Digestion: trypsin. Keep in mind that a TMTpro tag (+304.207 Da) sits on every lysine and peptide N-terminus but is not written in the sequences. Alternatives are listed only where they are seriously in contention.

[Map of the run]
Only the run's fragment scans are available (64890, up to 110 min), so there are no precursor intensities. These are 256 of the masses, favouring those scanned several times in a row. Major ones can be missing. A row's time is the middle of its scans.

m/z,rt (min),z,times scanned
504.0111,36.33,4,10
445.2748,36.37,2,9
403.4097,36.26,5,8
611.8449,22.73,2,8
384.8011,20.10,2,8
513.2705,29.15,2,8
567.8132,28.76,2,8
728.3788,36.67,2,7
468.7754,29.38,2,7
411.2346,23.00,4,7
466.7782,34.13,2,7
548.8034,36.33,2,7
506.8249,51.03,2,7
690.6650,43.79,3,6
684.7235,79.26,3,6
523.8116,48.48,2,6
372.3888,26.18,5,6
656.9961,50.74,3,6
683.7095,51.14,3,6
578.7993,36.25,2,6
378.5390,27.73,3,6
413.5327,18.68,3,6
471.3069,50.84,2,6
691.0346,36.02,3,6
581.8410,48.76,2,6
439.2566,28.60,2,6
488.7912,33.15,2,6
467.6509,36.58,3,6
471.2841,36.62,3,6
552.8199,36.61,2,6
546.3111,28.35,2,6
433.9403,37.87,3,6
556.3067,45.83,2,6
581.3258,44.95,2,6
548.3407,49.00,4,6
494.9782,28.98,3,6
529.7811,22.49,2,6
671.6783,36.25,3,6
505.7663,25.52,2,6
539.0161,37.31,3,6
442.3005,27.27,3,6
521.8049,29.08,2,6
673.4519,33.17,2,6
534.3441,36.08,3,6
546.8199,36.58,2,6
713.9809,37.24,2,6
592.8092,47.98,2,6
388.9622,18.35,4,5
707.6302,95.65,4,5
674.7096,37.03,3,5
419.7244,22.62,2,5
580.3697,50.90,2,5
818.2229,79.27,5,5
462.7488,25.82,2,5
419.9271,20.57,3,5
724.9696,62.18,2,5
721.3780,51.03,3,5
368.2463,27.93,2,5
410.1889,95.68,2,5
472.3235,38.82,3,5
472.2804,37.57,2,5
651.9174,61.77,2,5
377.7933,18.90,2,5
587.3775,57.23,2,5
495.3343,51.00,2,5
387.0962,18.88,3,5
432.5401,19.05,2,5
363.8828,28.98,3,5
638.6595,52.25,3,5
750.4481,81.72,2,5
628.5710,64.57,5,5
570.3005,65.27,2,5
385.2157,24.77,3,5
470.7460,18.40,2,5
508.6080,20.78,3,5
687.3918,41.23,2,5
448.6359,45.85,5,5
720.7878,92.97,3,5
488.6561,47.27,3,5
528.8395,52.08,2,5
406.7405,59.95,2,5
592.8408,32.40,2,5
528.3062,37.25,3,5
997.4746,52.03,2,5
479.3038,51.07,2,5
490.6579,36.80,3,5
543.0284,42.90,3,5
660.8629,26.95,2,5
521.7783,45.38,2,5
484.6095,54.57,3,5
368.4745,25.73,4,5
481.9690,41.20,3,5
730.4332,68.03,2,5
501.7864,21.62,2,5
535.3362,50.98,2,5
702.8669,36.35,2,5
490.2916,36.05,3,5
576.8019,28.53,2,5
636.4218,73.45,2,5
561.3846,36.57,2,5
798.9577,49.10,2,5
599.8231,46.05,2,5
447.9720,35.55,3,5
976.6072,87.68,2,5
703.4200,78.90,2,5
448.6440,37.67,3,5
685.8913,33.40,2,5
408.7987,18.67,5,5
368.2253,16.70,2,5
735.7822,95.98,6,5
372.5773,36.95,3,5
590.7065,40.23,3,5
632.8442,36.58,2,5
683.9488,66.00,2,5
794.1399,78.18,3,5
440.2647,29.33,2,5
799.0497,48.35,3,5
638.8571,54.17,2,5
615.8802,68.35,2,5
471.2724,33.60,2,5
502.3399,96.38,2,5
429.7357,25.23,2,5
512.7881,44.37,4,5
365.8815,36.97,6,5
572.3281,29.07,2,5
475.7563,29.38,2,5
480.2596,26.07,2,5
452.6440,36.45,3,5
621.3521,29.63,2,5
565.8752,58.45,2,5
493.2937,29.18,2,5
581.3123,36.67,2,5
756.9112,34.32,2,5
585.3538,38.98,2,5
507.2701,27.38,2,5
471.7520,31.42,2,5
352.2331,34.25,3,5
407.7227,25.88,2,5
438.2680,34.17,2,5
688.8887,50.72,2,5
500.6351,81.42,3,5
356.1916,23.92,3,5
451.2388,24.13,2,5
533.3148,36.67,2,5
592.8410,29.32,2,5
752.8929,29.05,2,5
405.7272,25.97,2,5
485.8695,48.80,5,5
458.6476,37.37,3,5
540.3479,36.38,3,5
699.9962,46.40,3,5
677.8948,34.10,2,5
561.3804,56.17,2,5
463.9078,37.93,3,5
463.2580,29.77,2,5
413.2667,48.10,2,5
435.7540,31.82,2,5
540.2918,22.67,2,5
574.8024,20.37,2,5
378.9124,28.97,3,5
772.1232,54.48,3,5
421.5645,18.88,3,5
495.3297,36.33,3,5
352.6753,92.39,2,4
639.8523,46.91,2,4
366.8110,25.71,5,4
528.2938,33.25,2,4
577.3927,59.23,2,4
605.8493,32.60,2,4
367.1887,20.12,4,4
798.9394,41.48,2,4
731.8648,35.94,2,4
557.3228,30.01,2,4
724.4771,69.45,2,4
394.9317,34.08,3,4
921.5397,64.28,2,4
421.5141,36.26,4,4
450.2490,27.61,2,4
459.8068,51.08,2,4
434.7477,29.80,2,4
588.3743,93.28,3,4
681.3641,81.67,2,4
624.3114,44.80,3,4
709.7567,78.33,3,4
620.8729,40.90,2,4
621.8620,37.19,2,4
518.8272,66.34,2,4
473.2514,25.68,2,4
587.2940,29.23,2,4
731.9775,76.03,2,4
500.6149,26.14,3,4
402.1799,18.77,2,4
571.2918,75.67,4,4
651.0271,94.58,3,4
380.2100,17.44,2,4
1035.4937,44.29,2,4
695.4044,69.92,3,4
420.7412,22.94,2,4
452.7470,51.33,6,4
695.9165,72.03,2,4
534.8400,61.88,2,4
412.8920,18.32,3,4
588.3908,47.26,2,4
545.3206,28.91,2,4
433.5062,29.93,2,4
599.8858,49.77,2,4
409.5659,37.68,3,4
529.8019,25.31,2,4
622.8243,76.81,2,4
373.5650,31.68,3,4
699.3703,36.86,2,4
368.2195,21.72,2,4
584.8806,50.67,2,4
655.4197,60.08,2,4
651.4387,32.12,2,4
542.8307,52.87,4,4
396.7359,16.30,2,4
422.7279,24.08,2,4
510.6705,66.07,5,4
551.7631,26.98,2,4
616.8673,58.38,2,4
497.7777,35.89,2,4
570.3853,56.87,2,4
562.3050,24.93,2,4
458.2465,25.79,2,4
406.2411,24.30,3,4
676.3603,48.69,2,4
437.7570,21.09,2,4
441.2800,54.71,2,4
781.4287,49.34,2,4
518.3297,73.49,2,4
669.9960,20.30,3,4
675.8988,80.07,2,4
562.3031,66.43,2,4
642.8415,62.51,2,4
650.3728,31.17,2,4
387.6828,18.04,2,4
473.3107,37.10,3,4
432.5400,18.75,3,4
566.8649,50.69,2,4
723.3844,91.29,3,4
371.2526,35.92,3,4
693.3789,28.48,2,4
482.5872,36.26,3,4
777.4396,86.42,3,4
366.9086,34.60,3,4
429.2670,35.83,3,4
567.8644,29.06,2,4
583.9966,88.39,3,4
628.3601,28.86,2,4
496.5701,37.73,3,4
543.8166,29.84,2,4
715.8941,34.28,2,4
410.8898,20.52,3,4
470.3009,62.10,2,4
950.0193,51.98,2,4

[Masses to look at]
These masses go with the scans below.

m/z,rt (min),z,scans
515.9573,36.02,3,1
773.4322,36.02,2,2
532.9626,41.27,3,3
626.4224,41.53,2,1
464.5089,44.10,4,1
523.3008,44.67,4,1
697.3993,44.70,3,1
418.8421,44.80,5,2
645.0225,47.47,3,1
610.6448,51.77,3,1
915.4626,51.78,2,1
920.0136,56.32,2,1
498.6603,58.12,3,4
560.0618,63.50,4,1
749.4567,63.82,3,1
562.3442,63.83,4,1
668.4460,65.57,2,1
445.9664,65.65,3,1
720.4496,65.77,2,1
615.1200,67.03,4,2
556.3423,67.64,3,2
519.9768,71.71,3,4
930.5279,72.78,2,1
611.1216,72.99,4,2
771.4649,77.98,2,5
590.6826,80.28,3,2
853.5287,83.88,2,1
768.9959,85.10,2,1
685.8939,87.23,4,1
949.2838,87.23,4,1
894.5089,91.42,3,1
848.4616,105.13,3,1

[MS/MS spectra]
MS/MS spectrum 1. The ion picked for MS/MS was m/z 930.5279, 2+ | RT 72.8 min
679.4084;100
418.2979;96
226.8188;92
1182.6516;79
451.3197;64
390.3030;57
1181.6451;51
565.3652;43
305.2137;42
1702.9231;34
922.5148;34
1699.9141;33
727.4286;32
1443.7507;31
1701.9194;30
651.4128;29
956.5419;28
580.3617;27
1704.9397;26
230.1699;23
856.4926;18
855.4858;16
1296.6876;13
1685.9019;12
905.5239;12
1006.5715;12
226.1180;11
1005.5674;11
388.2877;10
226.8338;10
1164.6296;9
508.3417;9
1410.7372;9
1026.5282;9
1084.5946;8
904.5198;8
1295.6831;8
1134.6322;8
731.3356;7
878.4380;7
Best hit: IFNPQTQFEK, probability 99%
Annotated peaks: 226.1180 [int PQ], 305.2137 [whole tag], 390.3030 [a1], 418.2979 [b1], 451.3197 [y1], 565.3652 [b2], 580.3617 [y2], 651.4128 [a3], 679.4084 [b3], 727.4286 [y3], 731.3356 [int PQTQFE], 855.4858 [y4], 904.5198 [b5], 956.5419 [y5], 1005.5674 [b6], 1006.5715 [b6 isotope], 1084.5946 [y6], 1164.6296 [y7-NH3], 1181.6451 [y7], 1295.6831 [y8]

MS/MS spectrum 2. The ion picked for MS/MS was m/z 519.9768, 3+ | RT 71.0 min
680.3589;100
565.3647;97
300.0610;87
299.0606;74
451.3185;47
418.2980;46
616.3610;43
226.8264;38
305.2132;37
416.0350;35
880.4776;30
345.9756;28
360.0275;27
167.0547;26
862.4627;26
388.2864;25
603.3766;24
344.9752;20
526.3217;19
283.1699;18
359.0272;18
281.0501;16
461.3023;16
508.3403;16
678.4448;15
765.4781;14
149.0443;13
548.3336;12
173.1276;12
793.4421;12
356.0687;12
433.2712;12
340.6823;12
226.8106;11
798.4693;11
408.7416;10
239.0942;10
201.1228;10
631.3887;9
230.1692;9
Best hit: LM[Oxidation]DLSINK, probability 99%
Annotated peaks: 305.2132 [whole tag], 418.2980 [b1], 451.3185 [y1], 548.3336 [y2-NH3], 565.3647 [y2], 616.3610 [b3-CH4SO], 678.4448 [y3], 680.3589 [b3], 765.4781 [y4], 793.4421 [b4], 862.4627 [b5-H2O], 880.4776 [b5]

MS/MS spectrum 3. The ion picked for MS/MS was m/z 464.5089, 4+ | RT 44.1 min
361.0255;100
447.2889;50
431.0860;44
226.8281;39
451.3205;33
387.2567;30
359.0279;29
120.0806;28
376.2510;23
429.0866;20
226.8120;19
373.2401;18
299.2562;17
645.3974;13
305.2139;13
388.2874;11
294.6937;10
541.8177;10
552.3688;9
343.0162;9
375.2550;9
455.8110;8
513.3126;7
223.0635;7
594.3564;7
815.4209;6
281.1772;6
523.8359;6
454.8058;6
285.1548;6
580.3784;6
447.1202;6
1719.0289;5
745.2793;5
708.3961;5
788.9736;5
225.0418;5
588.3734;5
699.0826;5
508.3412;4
Best hit: AAFNQM[Oxidation]VQGHK, probability 99%
Annotated peaks: 120.0806 [F immonium], 285.1548 [int VQG], 294.6937 [y2++], 305.2139 [whole tag], 376.2510 [b1], 447.2889 [b2], 451.3205 [y1], 588.3734 [y2], 594.3564 [b3], 645.3974 [y3], 708.3961 [b4]

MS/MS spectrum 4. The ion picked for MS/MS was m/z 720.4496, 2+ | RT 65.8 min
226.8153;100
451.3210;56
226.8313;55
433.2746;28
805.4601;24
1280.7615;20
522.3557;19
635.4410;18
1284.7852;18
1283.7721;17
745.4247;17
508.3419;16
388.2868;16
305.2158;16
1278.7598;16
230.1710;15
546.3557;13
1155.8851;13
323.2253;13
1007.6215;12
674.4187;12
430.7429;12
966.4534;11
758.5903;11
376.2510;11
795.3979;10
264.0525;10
Best hit: QLQMLAK, probability 99%
Annotated peaks: 305.2158 [whole tag], 433.2746 [b1], 451.3210 [y1], 522.3557 [y2], 546.3557 [b2], 635.4410 [y3], 674.4187 [b3], 805.4601 [b4], 1007.6215 [y6]

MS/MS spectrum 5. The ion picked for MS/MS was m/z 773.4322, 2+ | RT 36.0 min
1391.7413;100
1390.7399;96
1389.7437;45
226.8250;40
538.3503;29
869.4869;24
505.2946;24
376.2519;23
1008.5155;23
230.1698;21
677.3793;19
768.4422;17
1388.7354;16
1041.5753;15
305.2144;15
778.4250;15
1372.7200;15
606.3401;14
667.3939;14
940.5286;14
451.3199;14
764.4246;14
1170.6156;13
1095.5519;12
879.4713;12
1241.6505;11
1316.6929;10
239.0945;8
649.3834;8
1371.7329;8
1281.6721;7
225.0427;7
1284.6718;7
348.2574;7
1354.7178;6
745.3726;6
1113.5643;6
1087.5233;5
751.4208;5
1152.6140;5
Best hit: AQ[Deamidated]TATTESK, probability 99%
Annotated peaks: 305.2144 [whole tag], 348.2574 [a1], 376.2519 [b1], 451.3199 [y1], 505.2946 [b2], 538.3503 [y2], 606.3401 [b3], 649.3834 [y3-H2O], 667.3939 [y3], 677.3793 [b4], 751.4208 [y4-NH3], 764.4246 [precursor-H2O++], 768.4422 [y4], 778.4250 [b5], 869.4869 [y5], 879.4713 [b6], 940.5286 [y6], 1008.5155 [b7], 1041.5753 [y7], 1095.5519 [b8], 1152.6140 [y8-H2O], 1170.6156 [y8]

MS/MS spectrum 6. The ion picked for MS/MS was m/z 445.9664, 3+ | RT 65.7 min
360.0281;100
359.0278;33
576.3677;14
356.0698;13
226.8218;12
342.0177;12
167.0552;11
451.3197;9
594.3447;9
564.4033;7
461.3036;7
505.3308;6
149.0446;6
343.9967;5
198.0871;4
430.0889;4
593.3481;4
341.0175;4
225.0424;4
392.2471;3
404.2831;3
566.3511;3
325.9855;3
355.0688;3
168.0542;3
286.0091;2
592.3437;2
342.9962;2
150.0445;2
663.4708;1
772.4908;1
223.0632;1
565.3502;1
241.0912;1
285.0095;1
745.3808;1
Best hit: SIAPVLK, probability 85%; alternatively SLAPVLK, probability 5%
Annotated peaks, assuming the first: 392.2471 [b1], 451.3197 [y1], 505.3308 [b2], 564.4033 [y2], 576.3677 [b3], 663.4708 [y3], 772.4908 [b5]

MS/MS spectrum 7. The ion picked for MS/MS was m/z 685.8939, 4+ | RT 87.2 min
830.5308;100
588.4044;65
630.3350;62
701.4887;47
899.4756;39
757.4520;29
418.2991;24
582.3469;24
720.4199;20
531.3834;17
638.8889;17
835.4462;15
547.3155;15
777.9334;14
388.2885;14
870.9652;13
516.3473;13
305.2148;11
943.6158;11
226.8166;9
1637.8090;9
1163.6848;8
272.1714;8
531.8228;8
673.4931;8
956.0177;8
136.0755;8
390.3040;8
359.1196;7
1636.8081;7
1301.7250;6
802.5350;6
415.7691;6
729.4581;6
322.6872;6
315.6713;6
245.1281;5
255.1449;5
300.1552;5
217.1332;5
Best hit: ILGLEIGADDYITKPFNPR, probability 99%
Annotated peaks: 136.0755 [Y immonium], 217.1332 [int PF-CO], 245.1281 [int PF], 255.1449 [y2-NH3], 272.1714 [y2], 300.1552 [int GLE], 305.2148 [whole tag], 315.6713 [y5++], 359.1196 [int GADD], 390.3040 [a1], 418.2991 [b1], 531.3834 [b2], 531.8228 [y6++], 582.3469 [y7++], 588.4044 [b3], 630.3350 [y5], 638.8889 [y8++], 673.4931 [a4], 701.4887 [b4], 720.4199 [y9++], 777.9334 [y10++], 802.5350 [a5], 830.5308 [b5], 835.4462 [y11++], 870.9652 [y12++], 899.4756 [y13++], 943.6158 [b6], 956.0177 [y14++], 1163.6848 [y7], 1301.7250 [b10]

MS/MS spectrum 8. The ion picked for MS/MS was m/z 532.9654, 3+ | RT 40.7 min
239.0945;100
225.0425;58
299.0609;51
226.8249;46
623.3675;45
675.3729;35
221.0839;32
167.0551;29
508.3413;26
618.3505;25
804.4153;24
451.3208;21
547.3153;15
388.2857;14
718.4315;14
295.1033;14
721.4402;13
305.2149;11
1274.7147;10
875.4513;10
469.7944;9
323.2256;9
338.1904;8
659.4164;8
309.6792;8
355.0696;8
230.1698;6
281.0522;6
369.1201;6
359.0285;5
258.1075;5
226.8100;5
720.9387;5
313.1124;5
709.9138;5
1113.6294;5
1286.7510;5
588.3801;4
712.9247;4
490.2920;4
Best hit: GAGGAGEAVDGK, probability 99%
Annotated peaks: 258.1075 [int AGE], 305.2149 [whole tag], 451.3208 [y1], 490.2920 [b3], 508.3413 [y2], 547.3153 [b4], 618.3505 [b5], 623.3675 [y3], 675.3729 [b6], 804.4153 [b7], 875.4513 [b8]

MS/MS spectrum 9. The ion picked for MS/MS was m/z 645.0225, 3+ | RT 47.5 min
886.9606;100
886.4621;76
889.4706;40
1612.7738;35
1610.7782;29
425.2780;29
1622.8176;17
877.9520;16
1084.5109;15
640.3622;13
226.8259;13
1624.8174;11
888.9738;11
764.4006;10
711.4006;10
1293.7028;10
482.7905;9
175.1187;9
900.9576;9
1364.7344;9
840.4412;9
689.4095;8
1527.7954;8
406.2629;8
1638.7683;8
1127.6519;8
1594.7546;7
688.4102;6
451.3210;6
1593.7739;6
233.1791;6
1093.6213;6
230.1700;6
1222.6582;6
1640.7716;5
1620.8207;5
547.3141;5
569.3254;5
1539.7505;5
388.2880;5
Best hit: TYAAEEDIKER, probability 99%
Annotated peaks: 175.1187 [y1], 406.2629 [b1], 425.2780 [y4++], 482.7905 [y5++], 547.3141 [y6++], 569.3254 [b2], 640.3622 [b3], 711.4006 [b4], 764.4006 [y10++], 840.4412 [b5], 1084.5109 [b7], 1093.6213 [y6], 1222.6582 [y7], 1293.7028 [y8], 1364.7344 [y9], 1527.7954 [y10]

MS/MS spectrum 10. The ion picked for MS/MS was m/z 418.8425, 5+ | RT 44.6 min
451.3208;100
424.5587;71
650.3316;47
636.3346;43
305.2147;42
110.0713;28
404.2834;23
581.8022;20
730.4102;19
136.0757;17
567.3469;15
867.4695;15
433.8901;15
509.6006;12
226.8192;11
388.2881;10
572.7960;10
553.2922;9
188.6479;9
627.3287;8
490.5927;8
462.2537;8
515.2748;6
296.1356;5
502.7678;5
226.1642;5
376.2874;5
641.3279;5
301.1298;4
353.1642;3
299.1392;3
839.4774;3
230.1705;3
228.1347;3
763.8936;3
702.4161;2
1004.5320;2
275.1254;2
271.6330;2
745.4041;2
Best hit: VYYHHTGHIGGIK, probability 99%
Annotated peaks: 110.0713 [H immonium], 136.0757 [Y immonium], 226.1642 [y1++], 228.1347 [int IGG], 275.1254 [int HH], 296.1356 [int HTG], 301.1298 [int YH], 305.2147 [whole tag], 376.2874 [a1], 404.2834 [b1], 433.8901 [b8+++], 451.3208 [y1], 490.5927 [b10+++], 502.7678 [b5++], 509.6006 [b11+++], 553.2922 [b6++], 567.3469 [b2], 572.7960 [b7-H2O++], 581.8022 [b7++], 641.3279 [b8-H2O++], 650.3316 [b8++], 702.4161 [a3], 730.4102 [b3], 763.8936 [b11++], 839.4774 [a4], 867.4695 [b4], 1004.5320 [b5]

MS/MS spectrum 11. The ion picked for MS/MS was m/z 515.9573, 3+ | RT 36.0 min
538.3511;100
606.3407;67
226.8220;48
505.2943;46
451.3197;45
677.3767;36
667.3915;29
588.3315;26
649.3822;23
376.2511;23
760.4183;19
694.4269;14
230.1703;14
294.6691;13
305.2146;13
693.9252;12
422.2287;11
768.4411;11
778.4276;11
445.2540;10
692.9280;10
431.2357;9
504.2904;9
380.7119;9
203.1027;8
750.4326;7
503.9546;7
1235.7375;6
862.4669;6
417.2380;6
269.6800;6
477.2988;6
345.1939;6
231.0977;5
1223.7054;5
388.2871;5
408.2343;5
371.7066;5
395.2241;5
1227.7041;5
Same neutral mass as scan 5, in a different charge state and at about the same time. Recurring here: that scan's b2, b3, b4, b5, y1, y2, y3 and y4.
Best hit: AQ[Deamidated]TATTESK, probability 99%
Annotated peaks: 203.1027 [int TT], 231.0977 [int Q[Deamidated]T], 269.6800 [y2++], 305.2146 [whole tag], 376.2511 [b1], 451.3197 [y1], 477.2988 [a2], 505.2943 [b2], 538.3511 [y2], 588.3315 [b3-H2O], 606.3407 [b3], 649.3822 [y3-H2O], 667.3915 [y3], 677.3767 [b4], 750.4326 [y4-H2O], 760.4183 [b5-H2O], 768.4411 [y4], 778.4276 [b5]

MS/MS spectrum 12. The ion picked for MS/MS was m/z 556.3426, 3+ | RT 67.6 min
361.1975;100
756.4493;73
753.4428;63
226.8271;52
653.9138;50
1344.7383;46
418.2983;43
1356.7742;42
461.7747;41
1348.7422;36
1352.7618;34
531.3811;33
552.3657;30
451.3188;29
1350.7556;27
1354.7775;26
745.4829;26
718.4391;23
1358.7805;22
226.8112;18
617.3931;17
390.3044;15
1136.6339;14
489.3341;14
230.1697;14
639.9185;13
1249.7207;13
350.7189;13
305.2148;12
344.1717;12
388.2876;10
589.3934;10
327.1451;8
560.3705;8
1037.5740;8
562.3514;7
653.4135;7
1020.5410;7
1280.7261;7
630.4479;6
Best hit: LIVDKEWR, probability 99%
Annotated peaks: 305.2148 [whole tag], 344.1717 [y2-NH3], 361.1975 [y2], 390.3044 [a1], 418.2983 [b1], 461.7747 [y4++], 531.3811 [b2], 589.3934 [b5++], 630.4479 [b3], 653.9138 [b6++], 745.4829 [b4], 1020.5410 [y5-NH3], 1037.5740 [y5], 1136.6339 [y6], 1249.7207 [y7]

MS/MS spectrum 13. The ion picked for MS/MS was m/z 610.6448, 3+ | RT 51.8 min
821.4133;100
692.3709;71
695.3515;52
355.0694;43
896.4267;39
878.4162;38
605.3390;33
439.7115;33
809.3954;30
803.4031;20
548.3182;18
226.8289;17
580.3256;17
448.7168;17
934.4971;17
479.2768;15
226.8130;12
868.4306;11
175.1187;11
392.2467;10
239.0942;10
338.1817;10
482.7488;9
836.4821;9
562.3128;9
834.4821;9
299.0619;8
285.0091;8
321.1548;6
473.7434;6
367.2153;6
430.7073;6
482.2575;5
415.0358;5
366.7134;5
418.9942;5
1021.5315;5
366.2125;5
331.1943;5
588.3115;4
Best hit: SSTDNSIESGPLYR, probability 99%
Annotated peaks: 175.1187 [y1], 321.1548 [y2-NH3], 338.1817 [y2], 392.2467 [b1], 479.2768 [b2], 548.3182 [y4], 562.3128 [b3-H2O], 580.3256 [b3], 588.3115 [y5-NH3], 605.3390 [y5], 692.3709 [y6], 695.3515 [b4], 803.4031 [y7-H2O], 809.3954 [b5], 821.4133 [y7], 868.4306 [a6], 878.4162 [b6-H2O], 896.4267 [b6], 934.4971 [y8], 1021.5315 [y9]

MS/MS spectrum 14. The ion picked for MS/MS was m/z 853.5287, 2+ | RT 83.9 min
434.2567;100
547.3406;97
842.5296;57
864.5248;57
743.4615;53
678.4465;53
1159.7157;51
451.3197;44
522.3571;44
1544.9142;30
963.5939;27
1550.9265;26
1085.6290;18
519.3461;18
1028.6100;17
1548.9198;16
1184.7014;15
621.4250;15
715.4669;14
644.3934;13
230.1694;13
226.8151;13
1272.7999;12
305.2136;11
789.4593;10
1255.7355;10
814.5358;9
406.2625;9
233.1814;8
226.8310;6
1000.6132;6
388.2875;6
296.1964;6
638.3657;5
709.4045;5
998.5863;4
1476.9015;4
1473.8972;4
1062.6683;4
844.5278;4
Best hit: ELPVVWGVAK, probability 99%
Annotated peaks: 296.1964 [int PVV], 305.2136 [whole tag], 406.2625 [a1], 434.2567 [b1], 451.3197 [y1], 519.3461 [a2], 522.3571 [y2], 547.3406 [b2], 621.4250 [y3], 638.3657 [int PVVWGV], 644.3934 [b3], 678.4465 [y4], 715.4669 [a4], 743.4615 [b4], 814.5358 [a5], 842.5296 [b5], 844.5278 [precursor-H2O++], 864.5248 [y5], 963.5939 [y6], 1000.6132 [a6], 1028.6100 [b6], 1062.6683 [y7], 1085.6290 [b7], 1159.7157 [y8], 1184.7014 [b8], 1255.7355 [b9], 1272.7999 [y9]

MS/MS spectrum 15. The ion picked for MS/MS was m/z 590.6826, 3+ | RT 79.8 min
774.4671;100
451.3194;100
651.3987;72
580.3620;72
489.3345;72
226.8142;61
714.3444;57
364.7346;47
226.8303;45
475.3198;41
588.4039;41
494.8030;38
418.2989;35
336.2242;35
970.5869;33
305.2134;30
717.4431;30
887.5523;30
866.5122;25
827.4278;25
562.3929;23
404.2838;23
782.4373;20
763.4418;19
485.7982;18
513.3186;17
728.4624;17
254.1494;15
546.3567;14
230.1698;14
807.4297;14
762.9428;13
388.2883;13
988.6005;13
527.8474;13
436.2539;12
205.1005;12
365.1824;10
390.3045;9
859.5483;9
Best hit: VALT[Formyl]GLTMAEK, probability 90%
Annotated peaks: 305.2134 [whole tag], 404.2838 [b1], 451.3194 [y1], 475.3198 [b2], 580.3620 [y2], 588.4039 [b3], 651.3987 [y3], 717.4431 [b4], 774.4671 [b5], 782.4373 [y4], 887.5523 [b6], 970.5869 [b7-H2O], 988.6005 [b7]

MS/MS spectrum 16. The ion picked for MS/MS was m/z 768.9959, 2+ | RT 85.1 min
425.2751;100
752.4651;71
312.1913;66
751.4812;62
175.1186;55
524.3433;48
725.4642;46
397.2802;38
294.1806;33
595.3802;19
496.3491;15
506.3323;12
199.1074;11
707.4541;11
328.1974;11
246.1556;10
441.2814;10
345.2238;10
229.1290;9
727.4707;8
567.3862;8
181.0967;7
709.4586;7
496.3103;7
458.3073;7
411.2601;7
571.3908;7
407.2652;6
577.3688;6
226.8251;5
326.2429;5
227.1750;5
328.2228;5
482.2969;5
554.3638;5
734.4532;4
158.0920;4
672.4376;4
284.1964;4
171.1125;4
Best hit: LALLEIEK, probability 60%
Annotated peaks: -

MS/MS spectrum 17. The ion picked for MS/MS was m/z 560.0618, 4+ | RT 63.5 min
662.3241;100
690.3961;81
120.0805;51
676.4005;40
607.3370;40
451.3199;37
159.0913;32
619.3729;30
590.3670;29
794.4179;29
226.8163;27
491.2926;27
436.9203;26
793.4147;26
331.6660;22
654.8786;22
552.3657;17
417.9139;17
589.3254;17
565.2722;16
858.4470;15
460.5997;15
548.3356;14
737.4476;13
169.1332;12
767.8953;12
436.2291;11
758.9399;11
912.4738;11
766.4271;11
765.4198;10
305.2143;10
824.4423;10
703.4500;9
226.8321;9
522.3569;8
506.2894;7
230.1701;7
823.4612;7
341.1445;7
Best hit: WVLASRPHGAPVPENFR, probability 99%
Annotated peaks: 120.0805 [F immonium], 159.0913 [W immonium], 305.2143 [whole tag], 331.6660 [y5++], 341.1445 [int PEN], 417.9139 [b8+++], 436.2291 [y3], 436.9203 [b9+++], 460.5997 [b10+++], 491.2926 [b1], 565.2722 [y4], 590.3670 [b2], 654.8786 [b9++], 662.3241 [y5], 690.3961 [b10++], 703.4500 [b3], 767.8953 [y14++], 824.4423 [y15++], 858.4470 [y7]

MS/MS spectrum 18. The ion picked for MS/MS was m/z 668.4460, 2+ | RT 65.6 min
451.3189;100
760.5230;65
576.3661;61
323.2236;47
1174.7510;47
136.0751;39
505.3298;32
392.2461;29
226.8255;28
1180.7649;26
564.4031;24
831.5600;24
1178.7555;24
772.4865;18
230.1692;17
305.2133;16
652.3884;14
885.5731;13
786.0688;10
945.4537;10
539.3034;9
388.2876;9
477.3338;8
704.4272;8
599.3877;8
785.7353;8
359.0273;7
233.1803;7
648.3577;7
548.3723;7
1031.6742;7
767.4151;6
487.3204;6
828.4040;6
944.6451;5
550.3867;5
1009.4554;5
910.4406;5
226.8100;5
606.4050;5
The same neutral mass as scan 6, in a different charge state and at about the same time. Shared peaks include that scan's b1, b2, b3, b5, y1 and y2.
Best hit: SIAPVLK, probability 90%; alternatively SLAPVLK, probability 5%
Annotated peaks, assuming the first: 305.2133 [whole tag], 392.2461 [b1], 451.3189 [y1], 477.3338 [a2], 487.3204 [b2-H2O], 505.3298 [b2], 548.3723 [a3], 564.4031 [y2], 576.3661 [b3], 760.5230 [y4], 772.4865 [b5], 831.5600 [y5], 885.5731 [b6], 944.6451 [y6]

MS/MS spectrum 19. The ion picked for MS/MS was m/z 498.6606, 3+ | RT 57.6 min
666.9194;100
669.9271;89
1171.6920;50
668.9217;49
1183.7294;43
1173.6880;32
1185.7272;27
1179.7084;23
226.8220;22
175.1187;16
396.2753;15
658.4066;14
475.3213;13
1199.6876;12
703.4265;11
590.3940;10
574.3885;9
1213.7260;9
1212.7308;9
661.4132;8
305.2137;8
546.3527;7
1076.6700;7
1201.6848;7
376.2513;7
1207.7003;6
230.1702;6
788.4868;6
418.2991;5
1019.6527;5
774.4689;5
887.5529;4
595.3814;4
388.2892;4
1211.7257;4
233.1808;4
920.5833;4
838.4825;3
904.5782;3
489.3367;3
Best hit: AVVEALKR, probability 90%
Annotated peaks: 175.1187 [y1], 305.2137 [whole tag], 376.2513 [b1], 396.2753 [y4++], 475.3213 [b2], 574.3885 [b3], 590.3940 [y2-NH3], 703.4265 [b4], 774.4689 [b5], 887.5529 [b6], 920.5833 [y5], 1019.6527 [y6]

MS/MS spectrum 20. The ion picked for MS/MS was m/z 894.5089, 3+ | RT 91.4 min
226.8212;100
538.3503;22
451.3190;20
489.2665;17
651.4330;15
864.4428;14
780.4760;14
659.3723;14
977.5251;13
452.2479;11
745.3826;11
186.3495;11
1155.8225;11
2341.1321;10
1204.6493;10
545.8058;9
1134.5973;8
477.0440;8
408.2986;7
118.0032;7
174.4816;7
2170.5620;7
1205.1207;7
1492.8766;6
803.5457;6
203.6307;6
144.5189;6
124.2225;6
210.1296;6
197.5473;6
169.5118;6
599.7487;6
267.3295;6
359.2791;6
Best hit: unknown

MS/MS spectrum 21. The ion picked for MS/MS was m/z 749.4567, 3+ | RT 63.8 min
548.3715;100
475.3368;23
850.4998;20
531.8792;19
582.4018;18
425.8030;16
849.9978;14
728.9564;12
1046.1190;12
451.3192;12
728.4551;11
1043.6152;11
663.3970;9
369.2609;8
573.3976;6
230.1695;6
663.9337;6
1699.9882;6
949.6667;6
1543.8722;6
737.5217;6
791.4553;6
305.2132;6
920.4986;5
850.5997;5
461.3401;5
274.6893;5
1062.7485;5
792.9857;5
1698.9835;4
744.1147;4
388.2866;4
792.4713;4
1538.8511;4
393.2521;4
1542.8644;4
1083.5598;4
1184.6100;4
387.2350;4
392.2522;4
Best hit: KIVLTYEQDPK, probability 99%
Annotated peaks: 274.6893 [y2++], 305.2132 [whole tag], 369.2609 [b1++], 425.8030 [b2++], 451.3192 [y1], 475.3368 [b3++], 531.8792 [b4++], 548.3715 [y2], 573.3976 [b5-H2O++], 582.4018 [b5++], 663.3970 [y3], 663.9337 [b6++], 728.4551 [b7++], 728.9564 [b7++ isotope], 737.5217 [b1], 791.4553 [y4], 849.9978 [b9++], 850.4998 [b9++ isotope], 850.5997 [b2], 920.4986 [y5], 949.6667 [b3], 1062.7485 [b4], 1083.5598 [y6], 1184.6100 [y7], 1698.9835 [b9], 1699.9882 [b9 isotope]

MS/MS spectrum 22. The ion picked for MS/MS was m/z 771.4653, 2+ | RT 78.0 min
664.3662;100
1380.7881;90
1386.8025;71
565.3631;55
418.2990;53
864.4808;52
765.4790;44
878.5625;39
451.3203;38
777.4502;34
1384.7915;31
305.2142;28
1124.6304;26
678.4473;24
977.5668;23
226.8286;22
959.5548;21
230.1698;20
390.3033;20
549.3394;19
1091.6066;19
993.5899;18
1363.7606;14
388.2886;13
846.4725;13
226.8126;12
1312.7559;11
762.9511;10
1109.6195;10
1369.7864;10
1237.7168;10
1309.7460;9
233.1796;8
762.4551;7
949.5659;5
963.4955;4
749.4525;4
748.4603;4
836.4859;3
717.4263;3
Relative to scan 2, the neutral mass is about 15.99 Da lighter. The peaks in common include scan 2's b1, y1, y2, y3 and y4. Shifted by that mass: that scan's b3 to 664.3662, b4 to 777.4502, b5 to 864.4808.
Best hit: LMDLSINK, probability 99%
Annotated peaks: 305.2142 [whole tag], 390.3033 [a1], 418.2990 [b1], 451.3203 [y1], 549.3394 [b2], 565.3631 [y2], 664.3662 [b3], 678.4473 [y3], 749.4525 [a4], 762.4551 [precursor-H2O++], 762.9511 [precursor-NH3++], 765.4790 [y4], 777.4502 [b4], 836.4859 [a5], 846.4725 [b5-H2O], 864.4808 [b5], 878.5625 [y5], 949.5659 [a6], 959.5548 [b6-H2O], 977.5668 [b6], 993.5899 [y6], 1091.6066 [b7], 1124.6304 [y7]

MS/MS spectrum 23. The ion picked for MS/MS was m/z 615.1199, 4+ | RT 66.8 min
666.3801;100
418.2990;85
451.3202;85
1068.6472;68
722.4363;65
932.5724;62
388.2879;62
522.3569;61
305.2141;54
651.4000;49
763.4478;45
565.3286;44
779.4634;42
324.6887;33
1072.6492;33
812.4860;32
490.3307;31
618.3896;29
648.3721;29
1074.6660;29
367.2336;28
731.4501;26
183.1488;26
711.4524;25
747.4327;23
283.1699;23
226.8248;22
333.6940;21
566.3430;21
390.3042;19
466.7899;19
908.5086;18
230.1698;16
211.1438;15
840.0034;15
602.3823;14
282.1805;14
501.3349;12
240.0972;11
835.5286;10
Best hit: LM[Oxidation]TLEQGKPLAEAK, probability 99%
Annotated peaks: 183.1488 [int PL-CO], 211.1438 [int PL], 282.1805 [int PLA], 305.2141 [whole tag], 390.3042 [a1], 418.2990 [b1], 451.3202 [y1], 466.7899 [y6++], 490.3307 [int GK], 501.3349 [b2-CH4SO], 522.3569 [y2], 565.3286 [b2], 602.3823 [b3-CH4SO], 618.3896 [int QGK], 648.3721 [b3-H2O], 651.4000 [y3], 666.3801 [b3], 711.4524 [y8++], 722.4363 [y4], 747.4327 [int EQGK], 763.4478 [b8++], 779.4634 [b4], 835.5286 [y5], 840.0034 [y10++], 908.5086 [b5], 932.5724 [y6]

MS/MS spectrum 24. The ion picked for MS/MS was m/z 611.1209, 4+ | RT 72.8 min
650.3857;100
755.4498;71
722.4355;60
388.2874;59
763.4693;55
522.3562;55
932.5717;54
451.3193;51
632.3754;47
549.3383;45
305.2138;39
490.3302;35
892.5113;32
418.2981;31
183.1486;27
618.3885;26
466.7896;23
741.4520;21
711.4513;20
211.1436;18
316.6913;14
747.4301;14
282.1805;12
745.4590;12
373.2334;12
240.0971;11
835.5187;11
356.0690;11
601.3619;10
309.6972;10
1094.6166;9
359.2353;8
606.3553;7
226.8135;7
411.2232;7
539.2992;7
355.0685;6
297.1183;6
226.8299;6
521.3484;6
Against scan 23, this peptide measures about 16.00 Da lighter. Shared peaks include scan 23's b1, y1, y2, y4, y5, y6, y6++ and y8++. Shifted by that mass, divided by the ion's charge: scan 23's b2 to 549.3383, b3 to 650.3857, b4 to 763.4693, b5 to 892.5113, b8++ to 755.4498.
Best hit: LMTLEQGKPLAEAK, probability 99%
Annotated peaks: 183.1486 [int PL-CO], 211.1436 [int PL], 282.1805 [int PLA], 305.2138 [whole tag], 411.2232 [int PLAE], 418.2981 [b1], 451.3193 [y1], 466.7896 [y6++], 490.3302 [int GK], 521.3484 [a2], 522.3562 [y2], 549.3383 [b2], 618.3885 [int QGK], 632.3754 [b3-H2O], 650.3857 [b3], 711.4513 [y8++], 722.4355 [y4], 745.4590 [b4-H2O], 747.4301 [int EQGK], 755.4498 [b8++], 763.4693 [b4], 835.5187 [y5], 892.5113 [b5], 932.5717 [y6]

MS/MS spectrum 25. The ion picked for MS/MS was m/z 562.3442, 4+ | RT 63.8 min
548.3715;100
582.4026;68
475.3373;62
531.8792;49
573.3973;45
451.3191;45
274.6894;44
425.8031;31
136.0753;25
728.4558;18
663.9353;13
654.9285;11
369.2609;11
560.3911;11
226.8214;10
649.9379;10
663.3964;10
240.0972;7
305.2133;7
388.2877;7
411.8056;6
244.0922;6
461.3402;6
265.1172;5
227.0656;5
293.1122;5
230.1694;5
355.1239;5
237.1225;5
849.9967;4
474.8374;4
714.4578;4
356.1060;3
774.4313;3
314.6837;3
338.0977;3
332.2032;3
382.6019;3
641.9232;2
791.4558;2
The same neutral mass as scan 21, at another charge and at about the same time. Recurring here: scan 21's b6++, b7++, b9++, y1, y2, y2++, y3 and y4.
Best hit: KIVLTYEQDPK, probability 99%
Annotated peaks: 136.0753 [Y immonium], 237.1225 [int TY-CO], 244.0922 [int QD], 265.1172 [int TY], 274.6894 [y2++], 293.1122 [int YE], 305.2133 [whole tag], 332.2032 [y3++], 369.2609 [b1++], 425.8031 [b2++], 451.3191 [y1], 475.3373 [b3++], 531.8792 [b4++], 548.3715 [y2], 573.3973 [b5-H2O++], 582.4026 [b5++], 654.9285 [b6-H2O++], 663.3964 [y3], 663.9353 [b6++], 728.4558 [b7++], 774.4313 [y4-NH3], 791.4558 [y4], 849.9967 [b9++]

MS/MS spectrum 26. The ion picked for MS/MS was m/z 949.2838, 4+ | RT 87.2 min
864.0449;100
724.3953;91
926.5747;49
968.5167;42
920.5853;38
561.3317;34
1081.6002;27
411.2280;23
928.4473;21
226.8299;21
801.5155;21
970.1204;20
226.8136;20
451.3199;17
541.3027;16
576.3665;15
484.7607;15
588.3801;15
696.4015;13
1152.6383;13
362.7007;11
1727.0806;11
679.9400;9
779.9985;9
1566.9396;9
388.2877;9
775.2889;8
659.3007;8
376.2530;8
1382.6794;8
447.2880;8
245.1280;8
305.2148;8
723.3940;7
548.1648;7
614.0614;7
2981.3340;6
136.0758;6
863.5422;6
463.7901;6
Best hit: AANYPFIADDMDNLVLPASLKPLQHK, probability 99%
Annotated peaks: 136.0758 [Y immonium], 245.1280 [int PF], 305.2148 [whole tag], 376.2530 [b1], 447.2880 [b2], 451.3199 [y1], 463.7901 [y5++], 561.3317 [b3], 576.3665 [y10+++], 588.3801 [y2], 614.0614 [y11+++], 659.3007 [int PFIADD], 679.9400 [y6++], 696.4015 [a4], 724.3953 [b4], 779.9985 [y8++], 801.5155 [int PASLK], 864.0449 [y10++], 920.5853 [y11++], 926.5747 [y5], 968.5167 [b6], 970.1204 [y12++], 1081.6002 [b7], 1152.6383 [b8], 1382.6794 [b10], 1727.0806 [y10]

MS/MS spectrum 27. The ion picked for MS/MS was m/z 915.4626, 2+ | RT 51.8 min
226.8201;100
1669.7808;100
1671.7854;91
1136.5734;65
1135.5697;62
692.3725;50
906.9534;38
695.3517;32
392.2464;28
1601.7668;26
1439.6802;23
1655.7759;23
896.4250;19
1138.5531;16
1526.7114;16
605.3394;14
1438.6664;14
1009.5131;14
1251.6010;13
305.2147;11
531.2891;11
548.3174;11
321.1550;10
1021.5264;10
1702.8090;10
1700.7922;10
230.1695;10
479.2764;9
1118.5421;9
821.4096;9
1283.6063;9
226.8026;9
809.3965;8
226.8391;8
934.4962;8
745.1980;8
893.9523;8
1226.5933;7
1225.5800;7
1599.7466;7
Same neutral mass as scan 13, in a different charge state and at about the same time. The peaks in common include scan 13's b5, b6, y4, y5, y6, y7, y8 and y9.
Best hit: SSTDNSIESGPLYR, probability 99%
Annotated peaks: 305.2147 [whole tag], 321.1550 [y2-NH3], 392.2464 [b1], 479.2764 [b2], 531.2891 [y4-NH3], 548.3174 [y4], 605.3394 [y5], 692.3725 [y6], 695.3517 [b4], 809.3965 [b5], 821.4096 [y7], 896.4250 [b6], 906.9534 [precursor-NH3++], 934.4962 [y8], 1009.5131 [b7], 1021.5264 [y9], 1118.5421 [y10-NH3], 1135.5697 [y10], 1136.5734 [y10 isotope], 1138.5531 [b8], 1225.5800 [b9], 1226.5933 [b9 isotope], 1438.6664 [y13], 1439.6802 [y13 isotope]

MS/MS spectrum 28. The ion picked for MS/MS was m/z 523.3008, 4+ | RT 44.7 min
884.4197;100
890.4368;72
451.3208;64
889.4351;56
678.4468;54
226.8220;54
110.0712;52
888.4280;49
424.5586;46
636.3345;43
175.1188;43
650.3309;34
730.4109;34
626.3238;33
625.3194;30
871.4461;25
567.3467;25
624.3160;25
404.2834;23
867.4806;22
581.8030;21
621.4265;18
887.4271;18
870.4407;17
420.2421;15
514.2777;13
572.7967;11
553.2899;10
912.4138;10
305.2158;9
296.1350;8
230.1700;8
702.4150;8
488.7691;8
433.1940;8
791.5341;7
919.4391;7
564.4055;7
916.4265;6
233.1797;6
Same neutral mass as scan 10, at another charge and at about the same time. Shared peaks include that scan's b1, b2, b3, b6++, b7++, b8++ and y1.
Best hit: VYYHHTGHIGGIK, probability 99%
Annotated peaks: 110.0712 [H immonium], 296.1350 [int HTG], 305.2158 [whole tag], 404.2834 [b1], 433.1940 [int HHTG], 451.3208 [y1], 553.2899 [b6++], 564.4055 [y2], 567.3467 [b2], 572.7967 [b7-H2O++], 581.8030 [b7++], 621.4265 [y3], 650.3309 [b8++], 678.4468 [y4], 702.4150 [a3], 730.4109 [b3], 791.5341 [y5]

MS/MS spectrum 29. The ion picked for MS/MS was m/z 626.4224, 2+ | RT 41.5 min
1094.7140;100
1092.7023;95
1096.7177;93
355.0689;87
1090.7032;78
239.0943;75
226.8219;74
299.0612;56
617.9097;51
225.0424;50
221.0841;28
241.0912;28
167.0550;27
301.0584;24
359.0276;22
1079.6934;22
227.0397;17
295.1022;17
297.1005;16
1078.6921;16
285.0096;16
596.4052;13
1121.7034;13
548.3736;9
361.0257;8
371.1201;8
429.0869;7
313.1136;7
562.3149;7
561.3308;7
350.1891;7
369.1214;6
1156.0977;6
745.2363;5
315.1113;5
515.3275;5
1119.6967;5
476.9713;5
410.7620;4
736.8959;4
Best hit: unidentified

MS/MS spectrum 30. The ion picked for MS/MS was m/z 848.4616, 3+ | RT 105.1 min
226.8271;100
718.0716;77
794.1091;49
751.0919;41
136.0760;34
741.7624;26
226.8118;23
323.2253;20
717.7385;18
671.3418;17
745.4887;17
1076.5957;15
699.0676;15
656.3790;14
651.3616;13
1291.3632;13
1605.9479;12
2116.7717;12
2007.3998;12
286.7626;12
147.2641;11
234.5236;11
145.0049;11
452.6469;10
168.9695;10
Best hit: unidentified

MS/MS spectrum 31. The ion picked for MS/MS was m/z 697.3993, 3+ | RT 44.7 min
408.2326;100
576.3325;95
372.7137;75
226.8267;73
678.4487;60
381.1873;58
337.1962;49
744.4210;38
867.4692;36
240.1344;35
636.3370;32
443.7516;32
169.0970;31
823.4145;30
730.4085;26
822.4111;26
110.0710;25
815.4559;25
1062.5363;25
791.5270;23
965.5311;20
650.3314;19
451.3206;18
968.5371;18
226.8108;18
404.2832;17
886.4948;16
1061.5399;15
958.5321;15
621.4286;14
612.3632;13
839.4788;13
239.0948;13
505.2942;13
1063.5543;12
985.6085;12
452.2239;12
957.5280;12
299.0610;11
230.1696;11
The same neutral mass as scan 10, at another charge and at about the same time. Shared peaks include scan 10's b1, b3, b4, b8++ and y1.
Best hit: VYYHHTGHIGGIK, probability 99%
Annotated peaks: 110.0710 [H immonium], 404.2832 [b1], 451.3206 [y1], 612.3632 [y9++], 621.4286 [y3], 650.3314 [b8++], 678.4487 [y4], 730.4085 [b3], 791.5270 [y5], 839.4788 [a4], 867.4692 [b4], 985.6085 [y7]
Probably mixed in: EAAPAAAAAPAAPATTAPAGH (3+, m/z 697.04): 381.1873 [y4], 452.2239 [y5], 505.2942 [b2], 576.3325 [b3], 744.4210 [b5], 815.4559 [b6], 822.4111 [y9], 886.4948 [b7], 957.5280 [b8], 1061.5399 [y12]

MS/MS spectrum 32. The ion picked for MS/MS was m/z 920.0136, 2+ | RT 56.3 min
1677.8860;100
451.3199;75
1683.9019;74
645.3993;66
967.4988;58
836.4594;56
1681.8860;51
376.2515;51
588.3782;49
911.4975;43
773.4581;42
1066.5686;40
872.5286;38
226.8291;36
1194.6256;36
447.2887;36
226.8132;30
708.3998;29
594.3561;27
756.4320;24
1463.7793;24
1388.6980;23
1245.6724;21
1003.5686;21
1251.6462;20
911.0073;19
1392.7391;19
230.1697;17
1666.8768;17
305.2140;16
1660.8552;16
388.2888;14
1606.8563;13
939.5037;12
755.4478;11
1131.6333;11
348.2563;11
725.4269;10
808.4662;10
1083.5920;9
Compared with scan 3, this peptide measures about 15.99 Da lighter. The peaks in common include that scan's b1, b2, b3, b4, y1, y2 and y3.
Best hit: AAFNQMVQGHK, probability 99%
Annotated peaks: 305.2140 [whole tag], 348.2563 [a1], 376.2515 [b1], 447.2887 [b2], 451.3199 [y1], 588.3782 [y2], 594.3561 [b3], 645.3993 [y3], 708.3998 [b4], 755.4478 [y4-H2O], 756.4320 [y4-NH3], 773.4581 [y4], 808.4662 [a5], 836.4594 [b5], 872.5286 [y5], 911.0073 [precursor-H2O++], 911.4975 [precursor-NH3++], 939.5037 [a6], 967.4988 [b6], 1003.5686 [y6], 1066.5686 [b7], 1131.6333 [y7], 1194.6256 [b8], 1245.6724 [y8], 1251.6462 [b9], 1388.6980 [b10], 1392.7391 [y9], 1463.7793 [y10]

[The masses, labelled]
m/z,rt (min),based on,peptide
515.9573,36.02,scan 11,AQ[Deamidated]TATTESK
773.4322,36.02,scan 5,AQ[Deamidated]TATTESK
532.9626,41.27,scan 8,GAGGAGEAVDGK
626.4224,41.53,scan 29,unknown
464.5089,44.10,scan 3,AAFNQM[Oxidation]VQGHK
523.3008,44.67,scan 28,VYYHHTGHIGGIK
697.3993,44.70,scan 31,VYYHHTGHIGGIK
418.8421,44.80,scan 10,VYYHHTGHIGGIK
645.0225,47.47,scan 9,TYAAEEDIKER
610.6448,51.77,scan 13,SSTDNSIESGPLYR
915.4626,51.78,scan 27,SSTDNSIESGPLYR
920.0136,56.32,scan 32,AAFNQMVQGHK
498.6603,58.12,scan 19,AVVEALKR
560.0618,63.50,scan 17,WVLASRPHGAPVPENFR
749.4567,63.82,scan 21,KIVLTYEQDPK
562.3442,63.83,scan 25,KIVLTYEQDPK
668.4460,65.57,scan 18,SIAPVLK
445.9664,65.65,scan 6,SIAPVLK
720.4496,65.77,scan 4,QLQMLAK
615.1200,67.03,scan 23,LM[Oxidation]TLEQGKPLAEAK
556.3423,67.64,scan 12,LIVDKEWR
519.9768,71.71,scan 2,LM[Oxidation]DLSINK
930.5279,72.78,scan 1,IFNPQTQFEK
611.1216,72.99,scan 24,LMTLEQGKPLAEAK
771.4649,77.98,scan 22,LMDLSINK
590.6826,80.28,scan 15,VALT[Formyl]GLTMAEK
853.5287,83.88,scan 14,ELPVVWGVAK
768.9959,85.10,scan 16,LALLEIEK (uncertain)
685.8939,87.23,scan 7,ILGLEIGADDYITKPFNPR
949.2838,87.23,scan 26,AANYPFIADDMDNLVLPASLKPLQHK
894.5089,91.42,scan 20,unknown
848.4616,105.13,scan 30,unknown